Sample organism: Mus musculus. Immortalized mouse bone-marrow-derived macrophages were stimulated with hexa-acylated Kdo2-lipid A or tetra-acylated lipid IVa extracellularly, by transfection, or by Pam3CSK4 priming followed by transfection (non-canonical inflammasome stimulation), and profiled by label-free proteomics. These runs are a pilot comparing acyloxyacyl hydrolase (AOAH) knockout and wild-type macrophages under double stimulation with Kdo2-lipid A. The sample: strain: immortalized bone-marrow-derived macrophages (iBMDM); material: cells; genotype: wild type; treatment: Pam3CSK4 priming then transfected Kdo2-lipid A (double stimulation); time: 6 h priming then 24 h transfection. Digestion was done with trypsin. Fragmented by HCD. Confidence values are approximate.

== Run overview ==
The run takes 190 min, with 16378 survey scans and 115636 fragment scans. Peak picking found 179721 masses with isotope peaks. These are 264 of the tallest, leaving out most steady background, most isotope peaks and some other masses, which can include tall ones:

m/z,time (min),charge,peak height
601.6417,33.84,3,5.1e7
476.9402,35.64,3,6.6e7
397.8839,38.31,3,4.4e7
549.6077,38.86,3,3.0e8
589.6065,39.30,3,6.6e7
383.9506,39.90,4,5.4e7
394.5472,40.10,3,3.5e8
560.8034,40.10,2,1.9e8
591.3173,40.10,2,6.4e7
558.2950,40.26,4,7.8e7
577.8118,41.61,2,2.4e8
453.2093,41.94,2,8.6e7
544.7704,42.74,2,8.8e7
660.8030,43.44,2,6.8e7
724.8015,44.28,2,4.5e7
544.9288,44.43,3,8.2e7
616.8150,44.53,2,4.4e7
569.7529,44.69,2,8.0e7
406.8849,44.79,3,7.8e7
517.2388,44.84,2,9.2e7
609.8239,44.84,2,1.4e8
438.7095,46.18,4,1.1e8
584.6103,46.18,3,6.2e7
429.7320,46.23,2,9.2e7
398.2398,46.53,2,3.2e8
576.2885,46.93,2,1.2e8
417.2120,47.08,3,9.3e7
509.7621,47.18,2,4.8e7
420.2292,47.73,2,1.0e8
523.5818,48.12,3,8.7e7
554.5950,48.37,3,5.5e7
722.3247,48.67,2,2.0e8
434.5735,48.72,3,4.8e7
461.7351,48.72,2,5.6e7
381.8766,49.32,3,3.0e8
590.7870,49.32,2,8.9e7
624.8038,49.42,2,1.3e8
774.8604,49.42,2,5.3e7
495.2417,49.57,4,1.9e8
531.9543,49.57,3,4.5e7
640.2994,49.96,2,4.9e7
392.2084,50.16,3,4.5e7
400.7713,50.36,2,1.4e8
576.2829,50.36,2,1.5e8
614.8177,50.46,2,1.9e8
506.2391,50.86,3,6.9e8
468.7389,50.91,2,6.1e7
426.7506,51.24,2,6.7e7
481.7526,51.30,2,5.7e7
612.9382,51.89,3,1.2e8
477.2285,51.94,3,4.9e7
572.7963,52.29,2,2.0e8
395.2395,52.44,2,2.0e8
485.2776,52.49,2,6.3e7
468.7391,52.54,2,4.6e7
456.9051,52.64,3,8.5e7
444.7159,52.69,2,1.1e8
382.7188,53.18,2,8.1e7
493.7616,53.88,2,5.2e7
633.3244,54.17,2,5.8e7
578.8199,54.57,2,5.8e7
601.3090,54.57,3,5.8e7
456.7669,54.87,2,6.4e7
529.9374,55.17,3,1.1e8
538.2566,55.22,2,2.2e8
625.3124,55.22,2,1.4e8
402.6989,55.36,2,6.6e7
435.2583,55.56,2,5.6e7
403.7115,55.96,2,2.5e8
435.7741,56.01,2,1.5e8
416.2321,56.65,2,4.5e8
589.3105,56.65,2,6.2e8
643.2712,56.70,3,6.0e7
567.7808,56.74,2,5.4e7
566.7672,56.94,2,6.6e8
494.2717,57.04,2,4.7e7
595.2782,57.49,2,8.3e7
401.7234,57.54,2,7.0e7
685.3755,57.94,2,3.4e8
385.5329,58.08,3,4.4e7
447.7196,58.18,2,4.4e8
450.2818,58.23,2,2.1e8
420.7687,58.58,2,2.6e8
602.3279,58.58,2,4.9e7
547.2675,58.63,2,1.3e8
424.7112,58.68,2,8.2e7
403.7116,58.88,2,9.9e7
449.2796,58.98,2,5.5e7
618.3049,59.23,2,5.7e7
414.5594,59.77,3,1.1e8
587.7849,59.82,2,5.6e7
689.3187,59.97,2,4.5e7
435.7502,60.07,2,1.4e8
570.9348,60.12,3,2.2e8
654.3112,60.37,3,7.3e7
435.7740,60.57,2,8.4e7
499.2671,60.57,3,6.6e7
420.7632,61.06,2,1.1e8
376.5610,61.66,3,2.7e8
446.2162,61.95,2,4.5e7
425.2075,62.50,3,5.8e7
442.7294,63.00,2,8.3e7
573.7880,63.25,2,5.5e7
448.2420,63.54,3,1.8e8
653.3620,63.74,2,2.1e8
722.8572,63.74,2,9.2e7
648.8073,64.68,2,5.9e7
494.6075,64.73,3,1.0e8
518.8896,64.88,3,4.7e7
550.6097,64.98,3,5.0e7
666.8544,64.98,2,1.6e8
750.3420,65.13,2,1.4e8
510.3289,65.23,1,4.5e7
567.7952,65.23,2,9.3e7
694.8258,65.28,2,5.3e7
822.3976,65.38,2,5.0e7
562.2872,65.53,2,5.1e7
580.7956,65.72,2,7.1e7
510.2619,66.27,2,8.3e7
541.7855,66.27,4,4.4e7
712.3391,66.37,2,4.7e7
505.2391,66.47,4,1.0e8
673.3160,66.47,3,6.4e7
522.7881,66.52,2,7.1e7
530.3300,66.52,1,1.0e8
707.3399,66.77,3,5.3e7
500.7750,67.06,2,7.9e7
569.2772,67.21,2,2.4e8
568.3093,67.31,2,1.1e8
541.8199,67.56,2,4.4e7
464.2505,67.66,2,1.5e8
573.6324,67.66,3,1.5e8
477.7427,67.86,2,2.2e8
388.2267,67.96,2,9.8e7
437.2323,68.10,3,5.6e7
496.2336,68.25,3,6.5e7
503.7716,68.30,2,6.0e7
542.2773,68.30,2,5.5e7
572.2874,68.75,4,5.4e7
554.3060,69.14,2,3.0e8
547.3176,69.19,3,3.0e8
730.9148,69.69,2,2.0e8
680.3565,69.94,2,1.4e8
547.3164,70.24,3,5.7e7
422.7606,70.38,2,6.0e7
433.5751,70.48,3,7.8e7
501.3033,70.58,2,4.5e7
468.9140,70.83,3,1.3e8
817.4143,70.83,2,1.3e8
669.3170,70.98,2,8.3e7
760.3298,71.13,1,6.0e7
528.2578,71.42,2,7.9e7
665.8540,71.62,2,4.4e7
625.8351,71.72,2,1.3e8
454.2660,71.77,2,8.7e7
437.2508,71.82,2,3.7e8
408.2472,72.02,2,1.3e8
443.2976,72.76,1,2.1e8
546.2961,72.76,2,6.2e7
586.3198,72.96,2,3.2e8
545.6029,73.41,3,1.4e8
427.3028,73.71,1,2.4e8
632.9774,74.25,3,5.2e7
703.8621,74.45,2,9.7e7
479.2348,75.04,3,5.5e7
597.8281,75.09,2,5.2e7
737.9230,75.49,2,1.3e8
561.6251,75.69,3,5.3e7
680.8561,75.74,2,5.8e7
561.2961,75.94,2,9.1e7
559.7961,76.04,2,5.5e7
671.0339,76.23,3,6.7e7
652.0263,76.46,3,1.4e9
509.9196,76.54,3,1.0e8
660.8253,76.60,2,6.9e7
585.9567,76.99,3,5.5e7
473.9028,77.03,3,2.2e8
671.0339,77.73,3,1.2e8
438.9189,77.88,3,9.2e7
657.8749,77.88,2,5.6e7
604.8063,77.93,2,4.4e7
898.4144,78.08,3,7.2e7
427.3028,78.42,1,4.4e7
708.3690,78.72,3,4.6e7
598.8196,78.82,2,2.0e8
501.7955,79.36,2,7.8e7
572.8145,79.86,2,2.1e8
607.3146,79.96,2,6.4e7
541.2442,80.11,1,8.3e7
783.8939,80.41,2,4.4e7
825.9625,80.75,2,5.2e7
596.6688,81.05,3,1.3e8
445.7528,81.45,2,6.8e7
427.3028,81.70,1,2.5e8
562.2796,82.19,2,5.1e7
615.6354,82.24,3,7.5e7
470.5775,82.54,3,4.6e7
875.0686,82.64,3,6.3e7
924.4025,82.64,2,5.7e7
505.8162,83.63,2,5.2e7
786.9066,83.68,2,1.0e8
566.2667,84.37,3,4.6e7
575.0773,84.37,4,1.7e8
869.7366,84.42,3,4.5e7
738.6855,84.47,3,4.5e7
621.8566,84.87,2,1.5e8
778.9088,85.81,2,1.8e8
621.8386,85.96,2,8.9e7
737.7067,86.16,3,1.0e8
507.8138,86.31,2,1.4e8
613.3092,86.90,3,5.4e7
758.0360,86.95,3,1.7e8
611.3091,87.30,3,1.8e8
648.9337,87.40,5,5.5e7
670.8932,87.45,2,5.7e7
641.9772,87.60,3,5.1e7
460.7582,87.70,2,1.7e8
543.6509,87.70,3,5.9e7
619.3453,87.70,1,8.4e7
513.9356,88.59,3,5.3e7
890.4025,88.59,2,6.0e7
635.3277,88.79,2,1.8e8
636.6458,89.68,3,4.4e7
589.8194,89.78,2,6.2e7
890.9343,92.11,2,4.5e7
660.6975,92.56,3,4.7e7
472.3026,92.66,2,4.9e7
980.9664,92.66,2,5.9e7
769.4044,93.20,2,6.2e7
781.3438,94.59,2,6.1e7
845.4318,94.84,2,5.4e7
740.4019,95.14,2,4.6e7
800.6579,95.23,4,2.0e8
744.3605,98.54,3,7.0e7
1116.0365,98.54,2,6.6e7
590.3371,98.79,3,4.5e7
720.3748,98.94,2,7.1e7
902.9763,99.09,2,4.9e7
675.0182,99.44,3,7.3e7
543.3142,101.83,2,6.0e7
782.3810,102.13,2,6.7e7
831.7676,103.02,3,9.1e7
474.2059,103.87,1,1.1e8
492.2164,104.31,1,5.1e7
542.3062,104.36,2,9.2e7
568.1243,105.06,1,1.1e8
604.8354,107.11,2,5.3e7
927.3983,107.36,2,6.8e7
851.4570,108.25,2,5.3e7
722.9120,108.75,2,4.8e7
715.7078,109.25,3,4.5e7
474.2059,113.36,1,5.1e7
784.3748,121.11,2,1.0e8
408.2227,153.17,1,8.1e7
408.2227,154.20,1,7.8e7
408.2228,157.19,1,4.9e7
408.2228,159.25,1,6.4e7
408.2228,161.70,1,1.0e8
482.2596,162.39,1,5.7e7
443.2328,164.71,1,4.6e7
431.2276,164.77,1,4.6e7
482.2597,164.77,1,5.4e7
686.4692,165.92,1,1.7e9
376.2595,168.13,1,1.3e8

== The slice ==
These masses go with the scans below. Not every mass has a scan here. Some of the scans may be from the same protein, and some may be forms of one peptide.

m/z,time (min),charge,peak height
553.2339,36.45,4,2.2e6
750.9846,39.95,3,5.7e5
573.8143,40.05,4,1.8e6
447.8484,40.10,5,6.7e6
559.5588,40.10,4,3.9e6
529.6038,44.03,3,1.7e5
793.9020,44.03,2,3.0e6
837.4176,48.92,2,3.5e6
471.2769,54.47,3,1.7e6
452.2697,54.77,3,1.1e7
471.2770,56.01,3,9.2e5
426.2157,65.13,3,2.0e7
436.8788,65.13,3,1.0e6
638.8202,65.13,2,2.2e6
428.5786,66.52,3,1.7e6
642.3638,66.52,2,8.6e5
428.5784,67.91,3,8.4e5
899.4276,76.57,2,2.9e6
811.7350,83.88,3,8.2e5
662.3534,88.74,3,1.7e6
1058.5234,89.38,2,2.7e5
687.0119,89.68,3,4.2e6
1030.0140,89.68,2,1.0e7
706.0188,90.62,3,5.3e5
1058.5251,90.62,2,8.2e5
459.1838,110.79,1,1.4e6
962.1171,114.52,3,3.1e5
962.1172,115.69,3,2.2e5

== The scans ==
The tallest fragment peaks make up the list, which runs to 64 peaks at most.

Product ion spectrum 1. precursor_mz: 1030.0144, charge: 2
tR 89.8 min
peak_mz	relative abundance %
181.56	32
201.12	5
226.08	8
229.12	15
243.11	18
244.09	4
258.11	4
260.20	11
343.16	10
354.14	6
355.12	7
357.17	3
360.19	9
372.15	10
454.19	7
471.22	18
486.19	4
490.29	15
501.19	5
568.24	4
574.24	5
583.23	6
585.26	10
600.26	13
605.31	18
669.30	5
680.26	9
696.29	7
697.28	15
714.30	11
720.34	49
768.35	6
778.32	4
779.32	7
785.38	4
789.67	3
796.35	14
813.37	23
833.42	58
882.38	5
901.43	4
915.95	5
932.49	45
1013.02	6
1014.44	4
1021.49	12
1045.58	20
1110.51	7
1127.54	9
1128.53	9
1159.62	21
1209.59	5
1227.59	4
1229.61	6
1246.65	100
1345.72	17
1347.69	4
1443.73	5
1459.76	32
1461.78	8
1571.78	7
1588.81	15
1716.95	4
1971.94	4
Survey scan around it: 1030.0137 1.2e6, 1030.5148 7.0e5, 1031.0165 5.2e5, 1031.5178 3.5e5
Assignments:
| m/z | ion |
|---|---|
| 260.20 | y2 +LK |
| 490.29 | y4 +TE |
| 605.31 | y5 +D |
| 720.34 | y6 +D |
| 833.42 | y7 +I |
| 932.49 | y8 +V |
| 1045.58 | y9 +L |
| 1159.62 | y10 +N |
| 1246.65 | y11 +S |
| 1345.72 | y12 +V |
| 1459.76 | y13 +N |
| 1588.81 | y14 +E |
| 915.95 | y16^2+ +NQ |
| 229.12 | b2 +VE |
| 343.16 | b3 +N |
| 471.22 | b4 +Q |
| 600.26 | b5 +E |
| 714.30 | b6 +N |
| 813.37 | b7 +V |
| 1014.44 | b9 +SN |
| 1127.54 | b10 +L |
| 1229.61 | y11-NH3 |
| 1571.78 | y14-NH3 |
| 454.19 | b4-NH3 |
| 583.23 | b5-NH3 |
| 696.29 | b6-H2O |
| 697.28 | b6-NH3 |
| 796.35 | b7-NH3 |
| 1110.51 | b10-NH3 |
| 1209.59 | b11-NH3 |
| 201.12 | a2 |
| 785.38 | a7 |
| 1021.49 | precursor-NH3^2+ |
| 226.08 | int(EN-H2O) |
| 243.11 | int(NQ) |
| 244.09 | int(EN) |
| 258.11 | int(QE) |
| 354.14 | int(ENQ-H2O) |
| 372.15 | int(ENQ) |
| 486.19 | int(NQEN) |
| 501.19 | int(ENQE) |
| 1128.53 | b10 isotope |
Sequence: VENQENVSNLVIDDTELK [99%]

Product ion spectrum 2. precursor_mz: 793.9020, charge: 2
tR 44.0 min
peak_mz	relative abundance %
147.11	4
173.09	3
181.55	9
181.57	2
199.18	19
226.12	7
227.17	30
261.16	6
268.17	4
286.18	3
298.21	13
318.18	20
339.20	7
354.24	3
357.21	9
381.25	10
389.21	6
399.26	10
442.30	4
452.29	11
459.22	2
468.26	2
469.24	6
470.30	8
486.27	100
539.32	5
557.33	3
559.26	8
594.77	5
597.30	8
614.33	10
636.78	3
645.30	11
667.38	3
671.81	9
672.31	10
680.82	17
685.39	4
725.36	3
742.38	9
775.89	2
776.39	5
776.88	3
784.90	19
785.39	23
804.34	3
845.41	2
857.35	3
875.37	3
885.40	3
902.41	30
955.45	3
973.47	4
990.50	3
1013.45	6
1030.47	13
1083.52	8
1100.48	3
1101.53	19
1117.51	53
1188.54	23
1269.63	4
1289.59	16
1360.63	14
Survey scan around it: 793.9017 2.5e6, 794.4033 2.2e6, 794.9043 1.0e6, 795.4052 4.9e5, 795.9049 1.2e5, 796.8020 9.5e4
Assignments:
| m/z | ion |
|---|---|
| 147.11 | y1 +K |
| 261.16 | y2 +N |
| 318.18 | y3 +G |
| 389.21 | y4 +A |
| 486.27 | y5 +P |
| 614.33 | y6 +Q |
| 742.38 | y7 +Q |
| 902.41 | y8 +C[Carbamidomethyl] |
| 1030.47 | y9 +Q |
| 1117.51 | y10 +S |
| 559.26 | y10^2+ |
| 1188.54 | y11 +A |
| 594.77 | y11^2+ |
| 1289.59 | y12 +T |
| 645.30 | y12^2+ |
| 1360.63 | y13 +A |
| 680.82 | y13^2+ |
| 227.17 | b2 +LL |
| 298.21 | b3 +A |
| 399.26 | b4 +T |
| 470.30 | b5 +A |
| 557.33 | b6 +S |
| 685.39 | b7 +Q |
| 845.41 | b8 +C[Carbamidomethyl] |
| 973.47 | b9 +Q |
| 1101.53 | b10 +Q |
| 1269.63 | b12 +PA |
| 469.24 | y5-NH3 |
| 597.30 | y6-NH3 |
| 725.36 | y7-NH3 |
| 885.40 | y8-NH3 |
| 1013.45 | y9-NH3 |
| 1100.48 | y10-NH3 |
| 636.78 | y12-NH3^2+ |
| 671.81 | y13-H2O^2+ |
| 381.25 | b4-H2O |
| 452.29 | b5-H2O |
| 539.32 | b6-H2O |
| 667.38 | b7-H2O |
| 1083.52 | b10-H2O |
| 199.18 | a2 |
| 442.30 | a5 |
| 784.90 | precursor-H2O^2+ |
| 785.39 | precursor-NH3^2+ |
| 173.09 | int(AT) |
| 226.12 | int(QP) |
| 268.17 | int(LAT-H2O) |
| 286.18 | int(LAT) |
| 357.21 | int(LATA) |
| 672.31 | y13-H2O^2+ isotope |
Sequence: LLATASQC[Carbamidomethyl]QQPAGNK [99%]

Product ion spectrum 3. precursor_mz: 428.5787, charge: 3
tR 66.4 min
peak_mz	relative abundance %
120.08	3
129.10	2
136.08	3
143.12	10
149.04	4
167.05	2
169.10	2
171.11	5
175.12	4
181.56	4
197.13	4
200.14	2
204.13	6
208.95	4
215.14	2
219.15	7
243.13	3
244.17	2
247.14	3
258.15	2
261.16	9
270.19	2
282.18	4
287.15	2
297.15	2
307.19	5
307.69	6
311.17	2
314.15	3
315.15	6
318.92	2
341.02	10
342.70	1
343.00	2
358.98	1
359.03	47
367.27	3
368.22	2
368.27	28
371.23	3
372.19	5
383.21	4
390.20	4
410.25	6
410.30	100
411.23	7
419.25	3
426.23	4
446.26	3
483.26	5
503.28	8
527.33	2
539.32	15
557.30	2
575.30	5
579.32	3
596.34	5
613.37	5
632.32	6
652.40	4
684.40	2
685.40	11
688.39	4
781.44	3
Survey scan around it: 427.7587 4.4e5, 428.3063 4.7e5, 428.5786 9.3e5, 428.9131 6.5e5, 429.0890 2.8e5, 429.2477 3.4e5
Assignments:
| m/z | ion |
|---|---|
| 204.13 | y1 +K[Carbamidomethyl] |
| 261.16 | y2 +G |
| 390.20 | y3 +E |
| 503.28 | y4 +L |
| 632.32 | y5 +E |
| 258.15 | b2 +KE |
| 426.23 | b4 +PA |
| 539.32 | b5 +L |
| 652.40 | b6 +L |
| 781.44 | b7 +E |
| 372.19 | y3-H2O |
| 169.10 | b3-H2O^2+ |
Sequence: KEPALLELEGK[Carbamidomethyl] [50%]; or KEPALLELE[Carbamidomethyl]GK [25%]
The site of the modification is ambiguous.

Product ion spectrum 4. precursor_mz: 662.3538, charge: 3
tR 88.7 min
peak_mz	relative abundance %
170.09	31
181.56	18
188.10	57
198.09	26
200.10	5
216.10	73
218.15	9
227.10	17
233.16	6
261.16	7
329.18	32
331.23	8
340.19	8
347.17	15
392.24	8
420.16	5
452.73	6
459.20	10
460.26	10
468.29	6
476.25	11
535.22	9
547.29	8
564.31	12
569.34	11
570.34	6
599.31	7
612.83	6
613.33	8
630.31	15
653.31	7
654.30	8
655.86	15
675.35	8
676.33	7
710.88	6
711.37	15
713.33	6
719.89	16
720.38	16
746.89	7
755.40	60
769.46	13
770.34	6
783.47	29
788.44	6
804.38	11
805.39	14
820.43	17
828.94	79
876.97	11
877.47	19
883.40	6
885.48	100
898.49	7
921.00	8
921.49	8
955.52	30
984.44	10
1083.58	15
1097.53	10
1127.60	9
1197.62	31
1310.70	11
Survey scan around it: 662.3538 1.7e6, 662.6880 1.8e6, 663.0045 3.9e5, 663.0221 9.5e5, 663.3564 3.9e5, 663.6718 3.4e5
Assignments:
| m/z | ion |
|---|---|
| 331.23 | y3 +ALK |
| 468.29 | y4 +H |
| 569.34 | y5 +T |
| 769.46 | y7 +SI |
| 898.49 | y8 +E |
| 955.52 | y9 +G |
| 1083.58 | y10 +Q |
| 1197.62 | y11 +N |
| 599.31 | y11^2+ |
| 1310.70 | y12 +I |
| 655.86 | y12^2+ |
| 719.89 | y13^2+ +Q |
| 755.40 | y14^2+ +A |
| 828.94 | y15^2+ +F |
| 885.48 | y16^2+ +L |
| 921.00 | y17^2+ +A |
| 216.10 | b2 +[Carbamidomethyl]-SA |
| 329.18 | b3 +L |
| 476.25 | b4 +F |
| 547.29 | b5 +A |
| 675.35 | b6 +Q |
| 788.44 | b7 +I |
| 710.88 | y13-H2O^2+ |
| 711.37 | y13-NH3^2+ |
| 746.89 | y14-NH3^2+ |
| 820.43 | y15-NH3^2+ |
| 876.97 | y16-NH3^2+ |
| 198.09 | b2-H2O |
| 188.10 | a2 |
| 200.10 | int(AQ) |
| 233.16 | int(LF-CO) |
| 261.16 | int(LF) |
| 347.17 | int(FAQ) |
| 460.26 | int(LFAQ) |
| 720.38 | y13^2+ isotope |
| 877.47 | y16-NH3^2+ isotope |
Sequence: [Carbamidomethyl]-SALFAQINQGESITHALK [85%]

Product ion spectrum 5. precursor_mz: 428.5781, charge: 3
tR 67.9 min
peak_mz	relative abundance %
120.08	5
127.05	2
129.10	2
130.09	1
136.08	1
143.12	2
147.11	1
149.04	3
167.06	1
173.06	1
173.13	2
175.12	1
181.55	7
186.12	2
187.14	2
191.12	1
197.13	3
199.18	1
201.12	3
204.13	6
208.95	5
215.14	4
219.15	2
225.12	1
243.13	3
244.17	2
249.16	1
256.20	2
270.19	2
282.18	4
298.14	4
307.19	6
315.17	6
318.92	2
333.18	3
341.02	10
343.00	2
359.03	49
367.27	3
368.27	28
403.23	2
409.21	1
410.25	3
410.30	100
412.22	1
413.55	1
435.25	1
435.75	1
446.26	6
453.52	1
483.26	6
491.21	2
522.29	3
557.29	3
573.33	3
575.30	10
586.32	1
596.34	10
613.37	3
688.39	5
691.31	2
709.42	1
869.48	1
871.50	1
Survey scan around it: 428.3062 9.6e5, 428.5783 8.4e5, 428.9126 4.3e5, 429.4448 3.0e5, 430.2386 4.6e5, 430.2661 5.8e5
Assignments:
| m/z | ion |
|---|---|
| 147.11 | y1 +K |
| 204.13 | y2 +G |
| 333.18 | y3 +E |
| 446.26 | y4 +L |
| 575.30 | y5 +E |
| 688.39 | y6 +L |
| 186.12 | b1 +[Carbamidomethyl]-K |
| 315.17 | b2 +E |
| 412.22 | b3 +P |
| 483.26 | b4 +A |
| 596.34 | b5 +L |
| 129.10 | y1-H2O |
| 130.09 | y1-NH3 |
| 557.29 | y5-H2O |
| 298.14 | b2-NH3 |
Sequence: [Carbamidomethyl]-KEPALLELEGK [40%]; or K[Carbamidomethyl]EPALLELEGK [25%]; or KE[Carbamidomethyl]PALLELEGK [25%]
The site of the modification is ambiguous.

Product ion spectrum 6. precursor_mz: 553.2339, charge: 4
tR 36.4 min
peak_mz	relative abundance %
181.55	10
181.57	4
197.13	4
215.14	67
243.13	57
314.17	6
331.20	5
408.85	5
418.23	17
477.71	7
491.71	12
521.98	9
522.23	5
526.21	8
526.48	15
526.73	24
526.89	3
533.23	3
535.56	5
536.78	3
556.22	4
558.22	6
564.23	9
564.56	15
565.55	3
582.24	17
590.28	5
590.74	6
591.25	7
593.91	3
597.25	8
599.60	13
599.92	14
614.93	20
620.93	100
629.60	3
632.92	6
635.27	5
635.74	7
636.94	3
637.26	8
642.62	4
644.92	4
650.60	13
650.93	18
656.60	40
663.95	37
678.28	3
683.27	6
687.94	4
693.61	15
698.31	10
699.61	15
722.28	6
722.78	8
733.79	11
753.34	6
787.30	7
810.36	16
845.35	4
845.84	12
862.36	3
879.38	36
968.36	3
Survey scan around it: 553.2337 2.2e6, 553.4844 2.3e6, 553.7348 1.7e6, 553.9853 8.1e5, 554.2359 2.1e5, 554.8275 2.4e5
Assignments:
| m/z | ion |
|---|---|
| 331.20 | y3 +PSK |
| 418.23 | y4 +S |
| 590.28 | y6 +GD |
| 753.34 | y7 +Y |
| 810.36 | y8 +G |
| 635.74 | y11^2+ +M[Dioxidation]HC[Carbamidomethyl] |
| 787.30 | y14^2+ +TSD |
| 632.92 | y17^3+ +VSH |
| 656.60 | y18^3+ +A |
| 699.61 | y19^3+ +E |
| 243.13 | b2 +LE |
| 314.17 | b3 +A |
| 215.14 | a2 |
Sequence: LEAVSHTSDM[Dioxidation]HC[Carbamidomethyl]GYGDSPSK [90%]

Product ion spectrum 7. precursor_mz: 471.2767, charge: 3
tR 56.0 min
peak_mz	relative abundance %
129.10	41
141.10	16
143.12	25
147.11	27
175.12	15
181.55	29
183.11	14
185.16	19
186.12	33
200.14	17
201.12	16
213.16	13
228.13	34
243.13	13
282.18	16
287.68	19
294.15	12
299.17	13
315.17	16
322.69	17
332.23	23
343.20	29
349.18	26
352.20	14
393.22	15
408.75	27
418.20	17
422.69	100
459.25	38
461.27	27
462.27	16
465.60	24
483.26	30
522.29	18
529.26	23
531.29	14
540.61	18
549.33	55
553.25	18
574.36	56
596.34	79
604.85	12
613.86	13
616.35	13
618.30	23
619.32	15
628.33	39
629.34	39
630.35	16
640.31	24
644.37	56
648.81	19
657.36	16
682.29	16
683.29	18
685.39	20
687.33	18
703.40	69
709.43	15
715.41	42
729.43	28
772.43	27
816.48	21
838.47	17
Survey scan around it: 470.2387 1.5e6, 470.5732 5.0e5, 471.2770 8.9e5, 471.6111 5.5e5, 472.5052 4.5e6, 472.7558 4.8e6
Assignments:
| m/z | ion |
|---|---|
| 147.11 | y1 +K |
| 332.23 | y3 +GK |
| 461.27 | y4 +E |
| 574.36 | y5 +L |
| 287.68 | y5^2+ |
| 703.40 | y6 +E |
| 352.20 | y6^2+ |
| 816.48 | y7 +L |
| 408.75 | y7^2+ |
| 549.33 | y10^2+ +PAL |
| 613.86 | y11^2+ +E |
| 315.17 | b2 +K[Carbamidomethyl]E |
| 483.26 | b4 +PA |
| 596.34 | b5 +L |
| 709.43 | b6 +L |
| 838.47 | b7 +E |
| 129.10 | y1-H2O |
| 685.39 | y6-H2O |
| 343.20 | y6-H2O^2+ |
| 604.85 | y11-H2O^2+ |
| 465.60 | precursor-NH3^3+ |
| 282.18 | int(PAL) |
Sequence: K[Carbamidomethyl]EPALLELEGKK [80%]; or [Carbamidomethyl]-KEPALLELEGKK [5%]
The site of the modification is ambiguous.

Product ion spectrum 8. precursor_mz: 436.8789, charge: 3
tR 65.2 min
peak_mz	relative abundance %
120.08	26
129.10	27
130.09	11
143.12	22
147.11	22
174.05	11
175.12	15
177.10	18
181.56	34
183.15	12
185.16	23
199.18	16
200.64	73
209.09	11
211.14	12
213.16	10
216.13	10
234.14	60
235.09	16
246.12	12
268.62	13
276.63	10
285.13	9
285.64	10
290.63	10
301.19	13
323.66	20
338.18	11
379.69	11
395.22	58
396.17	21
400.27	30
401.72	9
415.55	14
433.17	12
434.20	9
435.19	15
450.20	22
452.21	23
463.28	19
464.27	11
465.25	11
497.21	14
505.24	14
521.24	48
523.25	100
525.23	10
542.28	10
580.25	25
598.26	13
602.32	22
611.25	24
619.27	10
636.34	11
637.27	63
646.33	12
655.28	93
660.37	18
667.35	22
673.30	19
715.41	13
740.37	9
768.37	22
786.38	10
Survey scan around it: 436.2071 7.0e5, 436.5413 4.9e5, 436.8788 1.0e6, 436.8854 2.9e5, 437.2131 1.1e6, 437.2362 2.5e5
Assignments:
| m/z | ion |
|---|---|
| 147.11 | y1 +K |
| 234.14 | y2 +S |
| 452.21 | y3 +W[Dioxidation] |
| 523.25 | y4 +A |
| 636.34 | y5 +L |
| 673.30 | b6 |
| 786.38 | b7 +L |
| 129.10 | y1-H2O |
| 130.09 | y1-NH3 |
| 216.13 | y2-H2O |
| 434.20 | y3-H2O |
| 435.19 | y3-NH3 |
| 505.24 | y4-H2O |
| 396.17 | b3-H2O |
| 497.21 | b4-H2O |
| 598.26 | b5-H2O |
| 655.28 | b6-H2O |
| 768.37 | b7-H2O |
| 120.08 | F immonium |
Sequence: EFHTTGLAW[Dioxidation]SK [90%]

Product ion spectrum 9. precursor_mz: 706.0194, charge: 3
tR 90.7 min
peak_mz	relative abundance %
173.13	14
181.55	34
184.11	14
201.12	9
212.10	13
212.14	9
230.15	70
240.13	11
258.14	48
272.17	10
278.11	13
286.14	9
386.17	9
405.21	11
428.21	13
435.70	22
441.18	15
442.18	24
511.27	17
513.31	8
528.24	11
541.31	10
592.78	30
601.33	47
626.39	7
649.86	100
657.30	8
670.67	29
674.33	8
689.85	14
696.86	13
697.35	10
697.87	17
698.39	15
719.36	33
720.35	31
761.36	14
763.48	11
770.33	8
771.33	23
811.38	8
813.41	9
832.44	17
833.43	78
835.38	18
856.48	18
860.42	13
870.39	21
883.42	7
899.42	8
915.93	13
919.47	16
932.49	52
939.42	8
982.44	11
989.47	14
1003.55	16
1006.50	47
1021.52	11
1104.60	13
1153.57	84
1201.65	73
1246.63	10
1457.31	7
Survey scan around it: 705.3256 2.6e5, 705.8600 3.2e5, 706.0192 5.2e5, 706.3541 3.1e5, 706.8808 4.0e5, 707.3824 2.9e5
Assignments:
| m/z | ion |
|---|---|
| 720.35 | y6 |
| 833.43 | y7 +I |
| 932.49 | y8 +V |
| 286.14 | b2 +[Carbamidomethyl]-VE |
| 528.24 | b4 +NQ |
| 771.33 | b6 +EN |
| 870.39 | b7 +V |
| 939.42 | b8-H2O |
| 258.14 | a2 |
Sequence: [Carbamidomethyl]-VENQENVSNLVIDDTELK [20%]; or VE[Carbamidomethyl]NQENVSNLVIDDTELK [20%]
The site of the modification is ambiguous.

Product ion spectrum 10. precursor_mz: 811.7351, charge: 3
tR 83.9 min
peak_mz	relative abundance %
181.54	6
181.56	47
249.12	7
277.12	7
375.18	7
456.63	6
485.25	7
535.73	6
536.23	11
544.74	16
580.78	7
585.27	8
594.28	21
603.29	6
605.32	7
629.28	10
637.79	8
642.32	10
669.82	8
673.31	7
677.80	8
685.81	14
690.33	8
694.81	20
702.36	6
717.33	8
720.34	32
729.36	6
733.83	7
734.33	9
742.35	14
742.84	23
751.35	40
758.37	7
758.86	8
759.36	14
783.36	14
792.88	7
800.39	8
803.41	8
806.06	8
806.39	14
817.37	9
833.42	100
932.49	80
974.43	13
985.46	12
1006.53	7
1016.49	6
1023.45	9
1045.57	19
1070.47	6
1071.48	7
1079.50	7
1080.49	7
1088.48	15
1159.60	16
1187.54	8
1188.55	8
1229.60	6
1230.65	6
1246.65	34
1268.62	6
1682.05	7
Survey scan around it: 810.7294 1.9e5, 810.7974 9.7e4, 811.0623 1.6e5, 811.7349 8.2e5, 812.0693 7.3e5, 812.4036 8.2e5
Against scan 1, this peptide measures about 374.17 Da heavier. Recurring here: scan 1's y5, y6, y7, y8, y9 and y11. Shifted by that mass: that scan's b2 to 603.29 (b4 here), b3 to 717.33 (b5 here), b5 to 974.43 (b7 here), b6 to 1088.48 (b8 here), b7 to 1187.54 (b9 here).
Assignments:
| m/z | ion |
|---|---|
| 605.32 | y5 |
| 720.34 | y6 +D |
| 833.42 | y7 +I |
| 932.49 | y8 +V |
| 1045.57 | y9 +L |
| 1246.65 | y11 +SN |
| 375.18 | b2 +W[Dioxidation]R |
| 603.29 | b4 +VE |
| 717.33 | b5 +N |
| 974.43 | b7 +QE |
| 1088.48 | b8 +N |
| 544.74 | b8^2+ |
| 1187.54 | b9 +V |
| 594.28 | b9^2+ |
| 637.79 | b10^2+ +S |
| 694.81 | b11^2+ +N |
| 751.35 | b12^2+ +L |
| 1070.47 | b8-H2O |
| 535.73 | b8-H2O^2+ |
| 536.23 | b8-NH3^2+ |
| 585.27 | b9-H2O^2+ |
| 629.28 | b10-NH3^2+ |
| 685.81 | b11-H2O^2+ |
| 742.35 | b12-H2O^2+ |
| 742.84 | b12-NH3^2+ |
| 806.06 | precursor-NH3^3+ |
| 806.39 | precursor-NH3^3+ isotope |
| 1071.48 | b8-H2O isotope |
| 1188.55 | b9 isotope |
Sequence: W[Dioxidation]RVENQENVSNLVIDDTELK [85%]

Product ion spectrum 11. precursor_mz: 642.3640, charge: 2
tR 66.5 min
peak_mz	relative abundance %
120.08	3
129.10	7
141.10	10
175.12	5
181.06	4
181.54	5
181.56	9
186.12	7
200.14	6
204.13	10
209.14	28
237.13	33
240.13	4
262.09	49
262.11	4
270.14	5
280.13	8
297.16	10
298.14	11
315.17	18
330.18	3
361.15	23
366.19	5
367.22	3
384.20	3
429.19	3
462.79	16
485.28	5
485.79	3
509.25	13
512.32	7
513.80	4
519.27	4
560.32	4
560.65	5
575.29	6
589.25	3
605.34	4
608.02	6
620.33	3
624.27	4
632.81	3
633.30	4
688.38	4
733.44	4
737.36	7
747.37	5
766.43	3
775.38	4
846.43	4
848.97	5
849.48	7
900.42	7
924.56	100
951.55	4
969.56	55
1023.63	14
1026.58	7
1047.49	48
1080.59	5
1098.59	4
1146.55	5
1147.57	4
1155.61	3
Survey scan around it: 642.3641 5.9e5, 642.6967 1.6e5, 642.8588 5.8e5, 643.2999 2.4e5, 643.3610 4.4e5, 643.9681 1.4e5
Assignments:
| m/z | ion |
|---|---|
| 204.13 | y2 +GK |
| 575.29 | y5 +ELE |
| 688.38 | y6 +L |
| 969.56 | y9 +PAL |
| 485.28 | y9^2+ |
| 1098.59 | y10 +E |
| 315.17 | b2 +K[Carbamidomethyl]E |
| 951.55 | b8 |
| 1080.59 | b9 +E |
| 129.10 | y1-H2O |
| 186.12 | y2-H2O |
| 297.16 | b2-H2O |
| 298.14 | b2-NH3 |
Sequence: K[Carbamidomethyl]EPALLELEGK [50%]; or KE[Carbamidomethyl]PALLELEGK [30%]; or [Carbamidomethyl]-KEPALLELEGK [10%]
The site of the modification is ambiguous.

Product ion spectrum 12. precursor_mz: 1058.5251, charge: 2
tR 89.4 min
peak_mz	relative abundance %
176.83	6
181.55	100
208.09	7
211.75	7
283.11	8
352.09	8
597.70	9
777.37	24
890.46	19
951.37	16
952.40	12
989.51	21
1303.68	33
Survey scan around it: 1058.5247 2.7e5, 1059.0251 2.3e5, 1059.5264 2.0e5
Assignments:
| m/z | ion |
|---|---|
| 777.37 | y6 |
| 890.46 | y7 +I |
| 989.51 | y8 +V |
| 1303.68 | y11 +SNL |
Sequence: VENQENVSNLVIDDTE[Carbamidomethyl]LK [15%]; or VENQENVSNLVIDD[Carbamidomethyl]TELK [10%]; or VENQENVSNLVID[Carbamidomethyl]DTELK [10%]
The site of the modification is ambiguous.

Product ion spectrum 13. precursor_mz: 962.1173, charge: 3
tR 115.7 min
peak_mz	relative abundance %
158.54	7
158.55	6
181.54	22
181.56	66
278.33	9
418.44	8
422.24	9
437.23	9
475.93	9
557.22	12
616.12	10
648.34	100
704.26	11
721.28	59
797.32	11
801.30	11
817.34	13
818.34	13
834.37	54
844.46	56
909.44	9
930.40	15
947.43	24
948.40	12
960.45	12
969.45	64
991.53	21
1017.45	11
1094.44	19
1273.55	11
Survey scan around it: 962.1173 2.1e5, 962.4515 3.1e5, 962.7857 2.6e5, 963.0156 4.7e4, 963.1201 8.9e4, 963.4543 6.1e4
Assignments:
| m/z | ion |
|---|---|
| 422.24 | y3 +QFK |
| 648.34 | y5 +PE |
| 844.46 | y7 +PV |
| 991.53 | y8 +F |
| 969.45 | y17^2+ |
| 721.28 | b6 |
| 834.37 | b7 +L |
| 960.45 | y17-H2O^2+ |
| 704.26 | b6-NH3 |
| 817.34 | b7-NH3 |
| 557.22 | int(PTEGGD) |
| 818.34 | b7-NH3 isotope |
Sequence: SSE[Carbamidomethyl]M[Oxidation]NVLIPTEGGDFNEFPVPEQFK [20%]; or [Carbamidomethyl]-SSEM[Oxidation]NVLIPTEGGDFNEFPVPEQFK [10%]
The site of the modification is ambiguous.

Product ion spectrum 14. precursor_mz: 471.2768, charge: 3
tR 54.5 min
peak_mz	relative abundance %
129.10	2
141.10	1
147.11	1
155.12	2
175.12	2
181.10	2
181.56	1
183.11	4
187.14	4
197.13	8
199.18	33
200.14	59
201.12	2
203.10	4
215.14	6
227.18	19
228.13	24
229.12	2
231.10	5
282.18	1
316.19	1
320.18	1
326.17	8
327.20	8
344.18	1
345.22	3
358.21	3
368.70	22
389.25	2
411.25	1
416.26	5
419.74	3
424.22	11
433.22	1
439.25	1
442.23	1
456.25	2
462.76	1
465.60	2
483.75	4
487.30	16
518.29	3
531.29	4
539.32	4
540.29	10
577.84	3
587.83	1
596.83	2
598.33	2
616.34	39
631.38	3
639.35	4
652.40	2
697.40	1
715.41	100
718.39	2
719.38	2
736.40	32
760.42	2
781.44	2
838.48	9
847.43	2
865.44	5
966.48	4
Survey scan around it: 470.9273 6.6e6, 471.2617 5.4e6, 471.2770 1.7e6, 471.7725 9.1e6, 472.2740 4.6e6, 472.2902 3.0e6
Assignments:
| m/z | ion |
|---|---|
| 147.11 | y1 +K |
| 389.25 | y3 +GK[Carbamidomethyl] |
| 518.29 | y4 +E |
| 631.38 | y5 +L |
| 316.19 | y5^2+ |
| 760.42 | y6 +E |
| 577.84 | y10^2+ |
| 539.32 | b5 |
| 652.40 | b6 +L |
| 781.44 | b7 +E |
| 129.10 | y1-H2O |
| 439.25 | b8-NH3^2+ |
| 327.20 | a3 |
| 465.60 | precursor-NH3^3+ |
Sequence: KEPALLELEGK[Carbamidomethyl]K [35%]

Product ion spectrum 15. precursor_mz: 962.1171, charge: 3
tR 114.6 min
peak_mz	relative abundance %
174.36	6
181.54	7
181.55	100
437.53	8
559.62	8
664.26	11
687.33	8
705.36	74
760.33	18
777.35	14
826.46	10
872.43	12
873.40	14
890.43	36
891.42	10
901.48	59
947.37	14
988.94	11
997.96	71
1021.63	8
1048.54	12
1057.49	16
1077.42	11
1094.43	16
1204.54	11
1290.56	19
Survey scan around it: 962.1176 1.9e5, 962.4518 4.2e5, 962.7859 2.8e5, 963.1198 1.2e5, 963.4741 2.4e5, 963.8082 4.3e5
Assignments:
| m/z | ion |
|---|---|
| 705.36 | y5 |
| 901.48 | y7 +PV |
| 1048.54 | y8 +F |
| 997.96 | y17^2+ |
| 664.26 | b6 |
| 777.35 | b7 +L |
| 890.43 | b8 +I |
| 760.33 | b7-NH3 |
| 872.43 | b8-H2O |
| 873.40 | b8-NH3 |
Sequence: SSEM[Oxidation]NVLIPTEGGDFNEFPVPE[Carbamidomethyl]QFK [30%]; or SSEM[Oxidation]NVLIPTEGGDFNEFPVPEQFK[Carbamidomethyl] [5%]
The site of the modification is ambiguous.

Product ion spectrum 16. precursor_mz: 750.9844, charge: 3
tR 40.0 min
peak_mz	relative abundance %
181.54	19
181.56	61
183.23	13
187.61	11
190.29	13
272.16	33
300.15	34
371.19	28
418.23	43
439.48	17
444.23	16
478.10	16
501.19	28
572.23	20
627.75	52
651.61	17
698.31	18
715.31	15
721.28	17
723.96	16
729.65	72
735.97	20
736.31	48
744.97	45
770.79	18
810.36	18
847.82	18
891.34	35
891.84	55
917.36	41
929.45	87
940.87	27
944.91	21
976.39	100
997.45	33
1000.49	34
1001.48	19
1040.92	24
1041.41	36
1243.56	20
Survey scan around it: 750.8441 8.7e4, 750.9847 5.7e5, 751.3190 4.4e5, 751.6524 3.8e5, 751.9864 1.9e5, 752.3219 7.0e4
Assignments:
| m/z | ion |
|---|---|
| 418.23 | y4 |
| 810.36 | y8 |
| 627.75 | y11^2+ +M[Oxidation]HC[Carbamidomethyl] |
| 847.82 | y15^2+ |
| 891.34 | y16^2+ +S |
| 940.87 | y17^2+ +V |
| 976.39 | y18^2+ +A |
| 1040.92 | y19^2+ +E |
| 300.15 | b2 +[Carbamidomethyl]-LE |
| 371.19 | b3 +A |
| 997.45 | b9 |
| 721.28 | b12^2+ +M[Oxidation]HC[Carbamidomethyl] |
| 917.36 | b16^2+ |
| 736.31 | y7-NH3 |
| 770.79 | y14-NH3^2+ |
| 272.16 | a2 |
| 729.65 | precursor-CH4SO^3+ |
| 744.97 | precursor-H2O^3+ |
| 891.84 | y16^2+ isotope |
| 1041.41 | y19^2+ isotope |
Sequence: [Carbamidomethyl]-LEAVSHTSDM[Oxidation]HC[Carbamidomethyl]GYGDSPSK [15%]; or LE[Carbamidomethyl]AVSHTSDM[Oxidation]HC[Carbamidomethyl]GYGDSPSK [15%]
The site of the modification is ambiguous.

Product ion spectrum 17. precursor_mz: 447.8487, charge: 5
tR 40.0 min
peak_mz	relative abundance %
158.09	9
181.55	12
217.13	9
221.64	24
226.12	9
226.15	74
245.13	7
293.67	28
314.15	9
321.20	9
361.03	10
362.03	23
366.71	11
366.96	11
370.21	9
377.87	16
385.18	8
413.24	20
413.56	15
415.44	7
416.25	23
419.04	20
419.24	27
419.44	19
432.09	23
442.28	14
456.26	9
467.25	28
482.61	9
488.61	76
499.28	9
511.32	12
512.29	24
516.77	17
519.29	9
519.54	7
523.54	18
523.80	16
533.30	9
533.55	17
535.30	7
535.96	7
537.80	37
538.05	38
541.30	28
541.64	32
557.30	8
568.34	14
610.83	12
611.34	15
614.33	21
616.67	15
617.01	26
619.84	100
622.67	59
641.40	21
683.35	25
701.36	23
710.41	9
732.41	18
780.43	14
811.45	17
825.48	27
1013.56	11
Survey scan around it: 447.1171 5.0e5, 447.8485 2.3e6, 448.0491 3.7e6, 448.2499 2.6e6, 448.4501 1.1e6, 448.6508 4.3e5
Assignments:
| m/z | ion |
|---|---|
| 416.25 | y4 |
| 641.40 | y6 +PK |
| 321.20 | y6^2+ |
| 825.48 | y8 +PS |
| 413.24 | y8^2+ |
| 1013.56 | y10 +TS |
| 619.84 | y12^2+ +PQ |
| 413.56 | y12^3+ |
| 456.26 | y13^3+ +K |
| 732.41 | y14^2+ +P |
| 488.61 | y14^3+ |
| 512.29 | y15^3+ +A |
| 811.45 | y16^2+ +S |
| 541.30 | y16^3+ |
| 622.67 | y18^3+ +PF |
| 419.04 | y20^5+ +PK |
| 370.21 | b4 |
| 614.33 | b6 +PF |
| 701.36 | b7 +S |
| 610.83 | y12-H2O^2+ |
| 683.35 | b7-H2O |
| 217.13 | int(PF-CO) |
| 226.12 | int(PQ) |
| 226.15 | int(PK) |
| 245.13 | int(PF) |
| 419.24 | y20^5+ isotope |
| 419.44 | y20^5+ 2nd isotope |
| 541.64 | y16^3+ isotope |
| 611.34 | y12-H2O^2+ isotope |
Sequence: SGPKPFSAPKPQTSPSPKPATK [90%]

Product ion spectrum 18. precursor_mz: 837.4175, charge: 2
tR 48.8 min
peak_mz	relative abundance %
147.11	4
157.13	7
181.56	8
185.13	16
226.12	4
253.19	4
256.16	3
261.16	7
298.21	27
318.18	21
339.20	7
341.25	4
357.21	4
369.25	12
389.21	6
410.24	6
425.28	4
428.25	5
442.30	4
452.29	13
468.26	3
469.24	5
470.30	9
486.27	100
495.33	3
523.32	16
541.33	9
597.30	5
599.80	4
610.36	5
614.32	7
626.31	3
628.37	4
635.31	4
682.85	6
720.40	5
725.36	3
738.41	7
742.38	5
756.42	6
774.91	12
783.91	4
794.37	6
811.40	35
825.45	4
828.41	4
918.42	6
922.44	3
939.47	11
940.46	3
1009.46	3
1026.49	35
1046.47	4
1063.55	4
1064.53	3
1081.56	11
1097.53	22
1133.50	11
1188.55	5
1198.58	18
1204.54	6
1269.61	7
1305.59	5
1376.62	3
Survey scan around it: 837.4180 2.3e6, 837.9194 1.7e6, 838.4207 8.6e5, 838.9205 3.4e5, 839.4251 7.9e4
Assignments: -
Sequence: unknown

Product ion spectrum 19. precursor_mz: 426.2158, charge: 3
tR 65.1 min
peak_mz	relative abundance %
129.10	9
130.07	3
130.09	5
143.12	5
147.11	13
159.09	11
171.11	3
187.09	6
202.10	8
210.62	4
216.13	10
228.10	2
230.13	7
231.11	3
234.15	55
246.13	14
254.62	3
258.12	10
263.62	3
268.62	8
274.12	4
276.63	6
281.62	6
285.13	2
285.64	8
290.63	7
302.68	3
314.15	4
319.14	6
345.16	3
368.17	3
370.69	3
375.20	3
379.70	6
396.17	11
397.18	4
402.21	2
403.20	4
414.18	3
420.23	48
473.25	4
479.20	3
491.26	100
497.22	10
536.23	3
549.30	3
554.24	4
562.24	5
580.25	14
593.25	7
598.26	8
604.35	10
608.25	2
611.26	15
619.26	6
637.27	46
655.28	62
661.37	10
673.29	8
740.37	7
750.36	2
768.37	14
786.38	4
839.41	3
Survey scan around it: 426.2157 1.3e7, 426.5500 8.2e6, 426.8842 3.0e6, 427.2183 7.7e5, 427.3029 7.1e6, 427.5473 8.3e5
Compared with scan 8, the neutral mass is about 31.99 Da lighter. Shared peaks include that scan's b6, b7, y1 and y2. Moved by the same mass: that scan's y3 to 420.23, y4 to 491.26, y5 to 604.35.
Assignments:
| m/z | ion |
|---|---|
| 147.11 | y1 +K |
| 234.15 | y2 +S |
| 420.23 | y3 +W |
| 210.62 | y3^2+ |
| 491.26 | y4 +A |
| 246.13 | y4^2+ |
| 604.35 | y5 +L |
| 302.68 | y5^2+ |
| 661.37 | y6 +G |
| 414.18 | b3 +EFH |
| 673.29 | b6 +TTG |
| 786.38 | b7 +L |
| 129.10 | y1-H2O |
| 130.09 | y1-NH3 |
| 216.13 | y2-H2O |
| 402.21 | y3-H2O |
| 403.20 | y3-NH3 |
| 202.10 | y3-NH3^2+ |
| 473.25 | y4-H2O |
| 396.17 | b3-H2O |
| 497.22 | b4-H2O |
| 598.26 | b5-H2O |
| 655.28 | b6-H2O |
| 768.37 | b7-H2O |
| 839.41 | b8-H2O |
| 143.12 | int(GL-CO) |
| 171.11 | int(GL) |
| 230.13 | int(AW-CO) |
| 258.12 | int(AW) |
| 274.12 | int(WS) |
| 285.13 | int(FH) |
| 345.16 | int(AWS) |
| 159.09 | W immonium |
Sequence: EFHTTGLAWSK [99%]

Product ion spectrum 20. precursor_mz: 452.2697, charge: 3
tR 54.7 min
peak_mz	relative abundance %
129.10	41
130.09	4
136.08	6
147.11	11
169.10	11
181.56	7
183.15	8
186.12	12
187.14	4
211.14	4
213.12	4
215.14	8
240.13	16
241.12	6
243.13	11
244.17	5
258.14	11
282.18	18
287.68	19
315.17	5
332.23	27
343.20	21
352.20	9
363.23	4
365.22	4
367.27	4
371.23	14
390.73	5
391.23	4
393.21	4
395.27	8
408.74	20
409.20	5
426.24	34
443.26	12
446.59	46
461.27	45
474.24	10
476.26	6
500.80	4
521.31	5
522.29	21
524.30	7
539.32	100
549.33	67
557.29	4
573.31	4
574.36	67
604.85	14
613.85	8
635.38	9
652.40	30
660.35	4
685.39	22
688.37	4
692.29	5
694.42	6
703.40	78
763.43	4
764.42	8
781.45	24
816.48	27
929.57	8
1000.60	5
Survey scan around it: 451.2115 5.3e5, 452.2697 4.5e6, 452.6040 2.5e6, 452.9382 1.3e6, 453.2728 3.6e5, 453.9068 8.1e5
Assignments:
| m/z | ion |
|---|---|
| 147.11 | y1 +K |
| 332.23 | y3 +GK |
| 461.27 | y4 +E |
| 574.36 | y5 +L |
| 287.68 | y5^2+ |
| 703.40 | y6 +E |
| 352.20 | y6^2+ |
| 816.48 | y7 +L |
| 408.74 | y7^2+ |
| 929.57 | y8 +L |
| 1000.60 | y9 +A |
| 500.80 | y9^2+ |
| 549.33 | y10^2+ +P |
| 613.85 | y11^2+ +E |
| 258.14 | b2 +KE |
| 426.24 | b4 +PA |
| 539.32 | b5 +L |
| 652.40 | b6 +L |
| 781.45 | b7 +E |
| 391.23 | b7^2+ |
| 604.85 | b11^2+ |
| 129.10 | y1-H2O |
| 130.09 | y1-NH3 |
| 443.26 | y4-H2O |
| 685.39 | y6-H2O |
| 343.20 | y6-H2O^2+ |
| 240.13 | b2-H2O |
| 241.12 | b2-NH3 |
| 169.10 | b3-H2O^2+ |
| 409.20 | b4-NH3 |
| 521.31 | b5-H2O |
| 522.29 | b5-NH3 |
| 635.38 | b6-NH3 |
| 763.43 | b7-H2O |
| 764.42 | b7-NH3 |
| 446.59 | precursor-NH3^3+ |
| 186.12 | int(GK) |
| 215.14 | int(LE-CO) |
| 243.13 | int(LE) |
| 282.18 | int(PAL) |
| 315.17 | int(EGK) |
| 395.27 | int(PALL) |
| 524.30 | int(PALLE) |
Sequence: KEPALLELEGKK [99%]

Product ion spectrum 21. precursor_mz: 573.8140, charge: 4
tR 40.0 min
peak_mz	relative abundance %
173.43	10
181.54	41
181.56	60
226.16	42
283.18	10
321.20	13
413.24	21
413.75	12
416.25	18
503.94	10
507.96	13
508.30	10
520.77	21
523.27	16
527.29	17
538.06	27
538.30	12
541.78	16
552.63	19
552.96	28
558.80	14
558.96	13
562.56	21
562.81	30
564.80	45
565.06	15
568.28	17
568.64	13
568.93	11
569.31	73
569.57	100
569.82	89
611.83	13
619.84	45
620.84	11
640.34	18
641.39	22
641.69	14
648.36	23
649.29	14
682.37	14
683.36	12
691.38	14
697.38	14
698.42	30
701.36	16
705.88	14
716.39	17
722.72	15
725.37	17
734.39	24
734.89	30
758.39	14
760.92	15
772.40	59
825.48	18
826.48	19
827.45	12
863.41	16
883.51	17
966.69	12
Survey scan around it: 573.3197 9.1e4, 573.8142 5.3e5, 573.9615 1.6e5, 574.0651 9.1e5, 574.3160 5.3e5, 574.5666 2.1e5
Assignments:
| m/z | ion |
|---|---|
| 416.25 | y4 |
| 641.39 | y6 +PK |
| 321.20 | y6^2+ |
| 825.48 | y8 +PS |
| 413.24 | y8^2+ |
| 619.84 | y12^2+ |
| 760.92 | y14^2+ +PK[Carbamidomethyl] |
| 641.69 | y18^3+ |
| 701.36 | b7 |
| 772.40 | b8 +A |
| 640.34 | b12^2+ |
| 734.39 | b14^2+ +TS |
| 682.37 | b20^3+ |
| 562.81 | y11-NH3^2+ |
| 683.36 | b7-H2O |
| 725.37 | b14-H2O^2+ |
| 569.31 | precursor-H2O^4+ |
| 569.57 | precursor-NH3^4+ |
| 283.18 | int(GPK) |
| 569.82 | precursor-NH3^4+ isotope |
Sequence: SGPKPFSAPK[Carbamidomethyl]PQTSPSPKPATK [40%]

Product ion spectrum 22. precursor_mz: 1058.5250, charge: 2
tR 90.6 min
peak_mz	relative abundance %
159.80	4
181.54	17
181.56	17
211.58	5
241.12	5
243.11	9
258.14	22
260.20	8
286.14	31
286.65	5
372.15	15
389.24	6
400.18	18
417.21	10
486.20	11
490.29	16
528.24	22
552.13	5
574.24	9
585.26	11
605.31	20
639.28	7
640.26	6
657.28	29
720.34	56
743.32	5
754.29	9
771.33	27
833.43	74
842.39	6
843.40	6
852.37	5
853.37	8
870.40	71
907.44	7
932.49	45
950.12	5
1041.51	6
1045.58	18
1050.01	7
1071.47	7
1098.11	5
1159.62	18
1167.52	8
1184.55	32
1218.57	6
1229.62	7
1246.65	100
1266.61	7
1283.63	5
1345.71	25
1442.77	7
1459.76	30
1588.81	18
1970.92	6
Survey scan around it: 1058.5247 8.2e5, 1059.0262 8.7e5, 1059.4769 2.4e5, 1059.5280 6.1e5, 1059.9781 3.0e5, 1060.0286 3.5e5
Compared with scan 1, the neutral mass is about 57.02 Da heavier. Recurring here: that scan's y7, y8, y9, y10, y11, y12, y13 and y14. Moved by the same mass: that scan's b2 to 286.14, b3 to 400.18, b4 to 528.24, b5 to 657.28, b6 to 771.33.
Assignments:
| m/z | ion |
|---|---|
| 260.20 | y2 +LK |
| 389.24 | y3 +E |
| 490.29 | y4 +T |
| 605.31 | y5 +D |
| 720.34 | y6 +D |
| 833.43 | y7 +I |
| 932.49 | y8 +V |
| 1045.58 | y9 +L |
| 1159.62 | y10 +N |
| 1246.65 | y11 +S |
| 1345.71 | y12 +V |
| 1459.76 | y13 +N |
| 1588.81 | y14 +E |
| 286.14 | b2 +VE[Carbamidomethyl] |
| 400.18 | b3 +N |
| 528.24 | b4 +Q |
| 657.28 | b5 +E |
| 771.33 | b6 +N |
| 870.40 | b7 +V |
| 1071.47 | b9 +SN |
| 1184.55 | b10 +L |
| 1283.63 | b11 +V |
| 1229.62 | y11-NH3 |
| 907.44 | y16-NH3^2+ |
| 639.28 | b5-H2O |
| 640.26 | b5-NH3 |
| 754.29 | b6-NH3 |
| 853.37 | b7-NH3 |
| 1167.52 | b10-NH3 |
| 258.14 | a2 |
| 1050.01 | precursor-NH3^2+ |
| 243.11 | int(NQ) |
| 372.15 | int(NQE) |
| 486.20 | int(NQEN) |
Sequence: VE[Carbamidomethyl]NQENVSNLVIDDTELK [55%]; or [Carbamidomethyl]-VENQENVSNLVIDDTELK [15%]
The site of the modification is ambiguous.

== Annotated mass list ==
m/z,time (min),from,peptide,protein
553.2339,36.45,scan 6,LEAVSHTSDM[Dioxidation]HC[Carbamidomethyl]GYGDSPSK,Cap1
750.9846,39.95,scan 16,[Carbamidomethyl]-LEAVSHTSDM[Oxidation]HC[Carbamidomethyl]GYGDSPSK (only a guess),"Cap1, if the peptide is right"
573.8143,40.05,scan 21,SGPKPFSAPK[Carbamidomethyl]PQTSPSPKPATK (only a guess),"Cap1, if the peptide is right"
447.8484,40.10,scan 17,SGPKPFSAPKPQTSPSPKPATK,Cap1
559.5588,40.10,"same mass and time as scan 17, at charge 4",SGPKPFSAPKPQTSPSPKPATK,Cap1
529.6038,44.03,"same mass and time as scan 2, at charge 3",LLATASQC[Carbamidomethyl]QQPAGNK,Cap1
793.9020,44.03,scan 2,LLATASQC[Carbamidomethyl]QQPAGNK,Cap1
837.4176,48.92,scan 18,unknown,-
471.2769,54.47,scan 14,KEPALLELEGK[Carbamidomethyl]K (only a guess),"Cap1, if the peptide is right"
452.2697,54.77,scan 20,KEPALLELEGKK,Cap1
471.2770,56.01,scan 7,K[Carbamidomethyl]EPALLELEGKK (site uncertain),Cap1
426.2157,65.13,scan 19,EFHTTGLAWSK,Cap1
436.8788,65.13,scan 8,EFHTTGLAW[Dioxidation]SK,Cap1
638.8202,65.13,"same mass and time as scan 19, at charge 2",EFHTTGLAWSK,Cap1
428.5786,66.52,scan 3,KEPALLELEGK[Carbamidomethyl] (only a guess),"Cap1, if the peptide is right"
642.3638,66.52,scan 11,K[Carbamidomethyl]EPALLELEGK (site uncertain),Cap1
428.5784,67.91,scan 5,[Carbamidomethyl]-KEPALLELEGK (site uncertain),Cap1
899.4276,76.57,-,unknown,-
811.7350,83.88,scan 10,W[Dioxidation]RVENQENVSNLVIDDTELK,Cap1
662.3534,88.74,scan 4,[Carbamidomethyl]-SALFAQINQGESITHALK,Cap1
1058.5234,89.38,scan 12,VENQENVSNLVIDDTE[Carbamidomethyl]LK (only a guess),"Cap1, if the peptide is right"
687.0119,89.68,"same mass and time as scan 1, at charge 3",VENQENVSNLVIDDTELK,Cap1
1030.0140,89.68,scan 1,VENQENVSNLVIDDTELK,Cap1
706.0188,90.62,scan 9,[Carbamidomethyl]-VENQENVSNLVIDDTELK (only a guess),"Cap1, if the peptide is right"
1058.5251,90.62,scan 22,VE[Carbamidomethyl]NQENVSNLVIDDTELK (uncertain),"Cap1, if the peptide is right"
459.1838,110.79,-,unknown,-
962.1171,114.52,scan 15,SSEM[Oxidation]NVLIPTEGGDFNEFPVPE[Carbamidomethyl]QFK (only a guess),"Cap1, if the peptide is right"
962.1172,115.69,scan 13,SSE[Carbamidomethyl]M[Oxidation]NVLIPTEGGDFNEFPVPEQFK (only a guess),"Cap1, if the peptide is right"

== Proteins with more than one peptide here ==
- Scans 1, 2, 4, 5, 6, 7, 8, 10, 11, 17, 19 and 20: 9 peptides of Adenylyl cyclase-associated protein 1 (Cap1, P40124). These scans cover residues 18-37, 85-99, 198-208, 254-271 and 294-347 of its 474 residues. Scans 3, 9, 12, 13, 14, 15, 16, 21 and 22 may belong here too.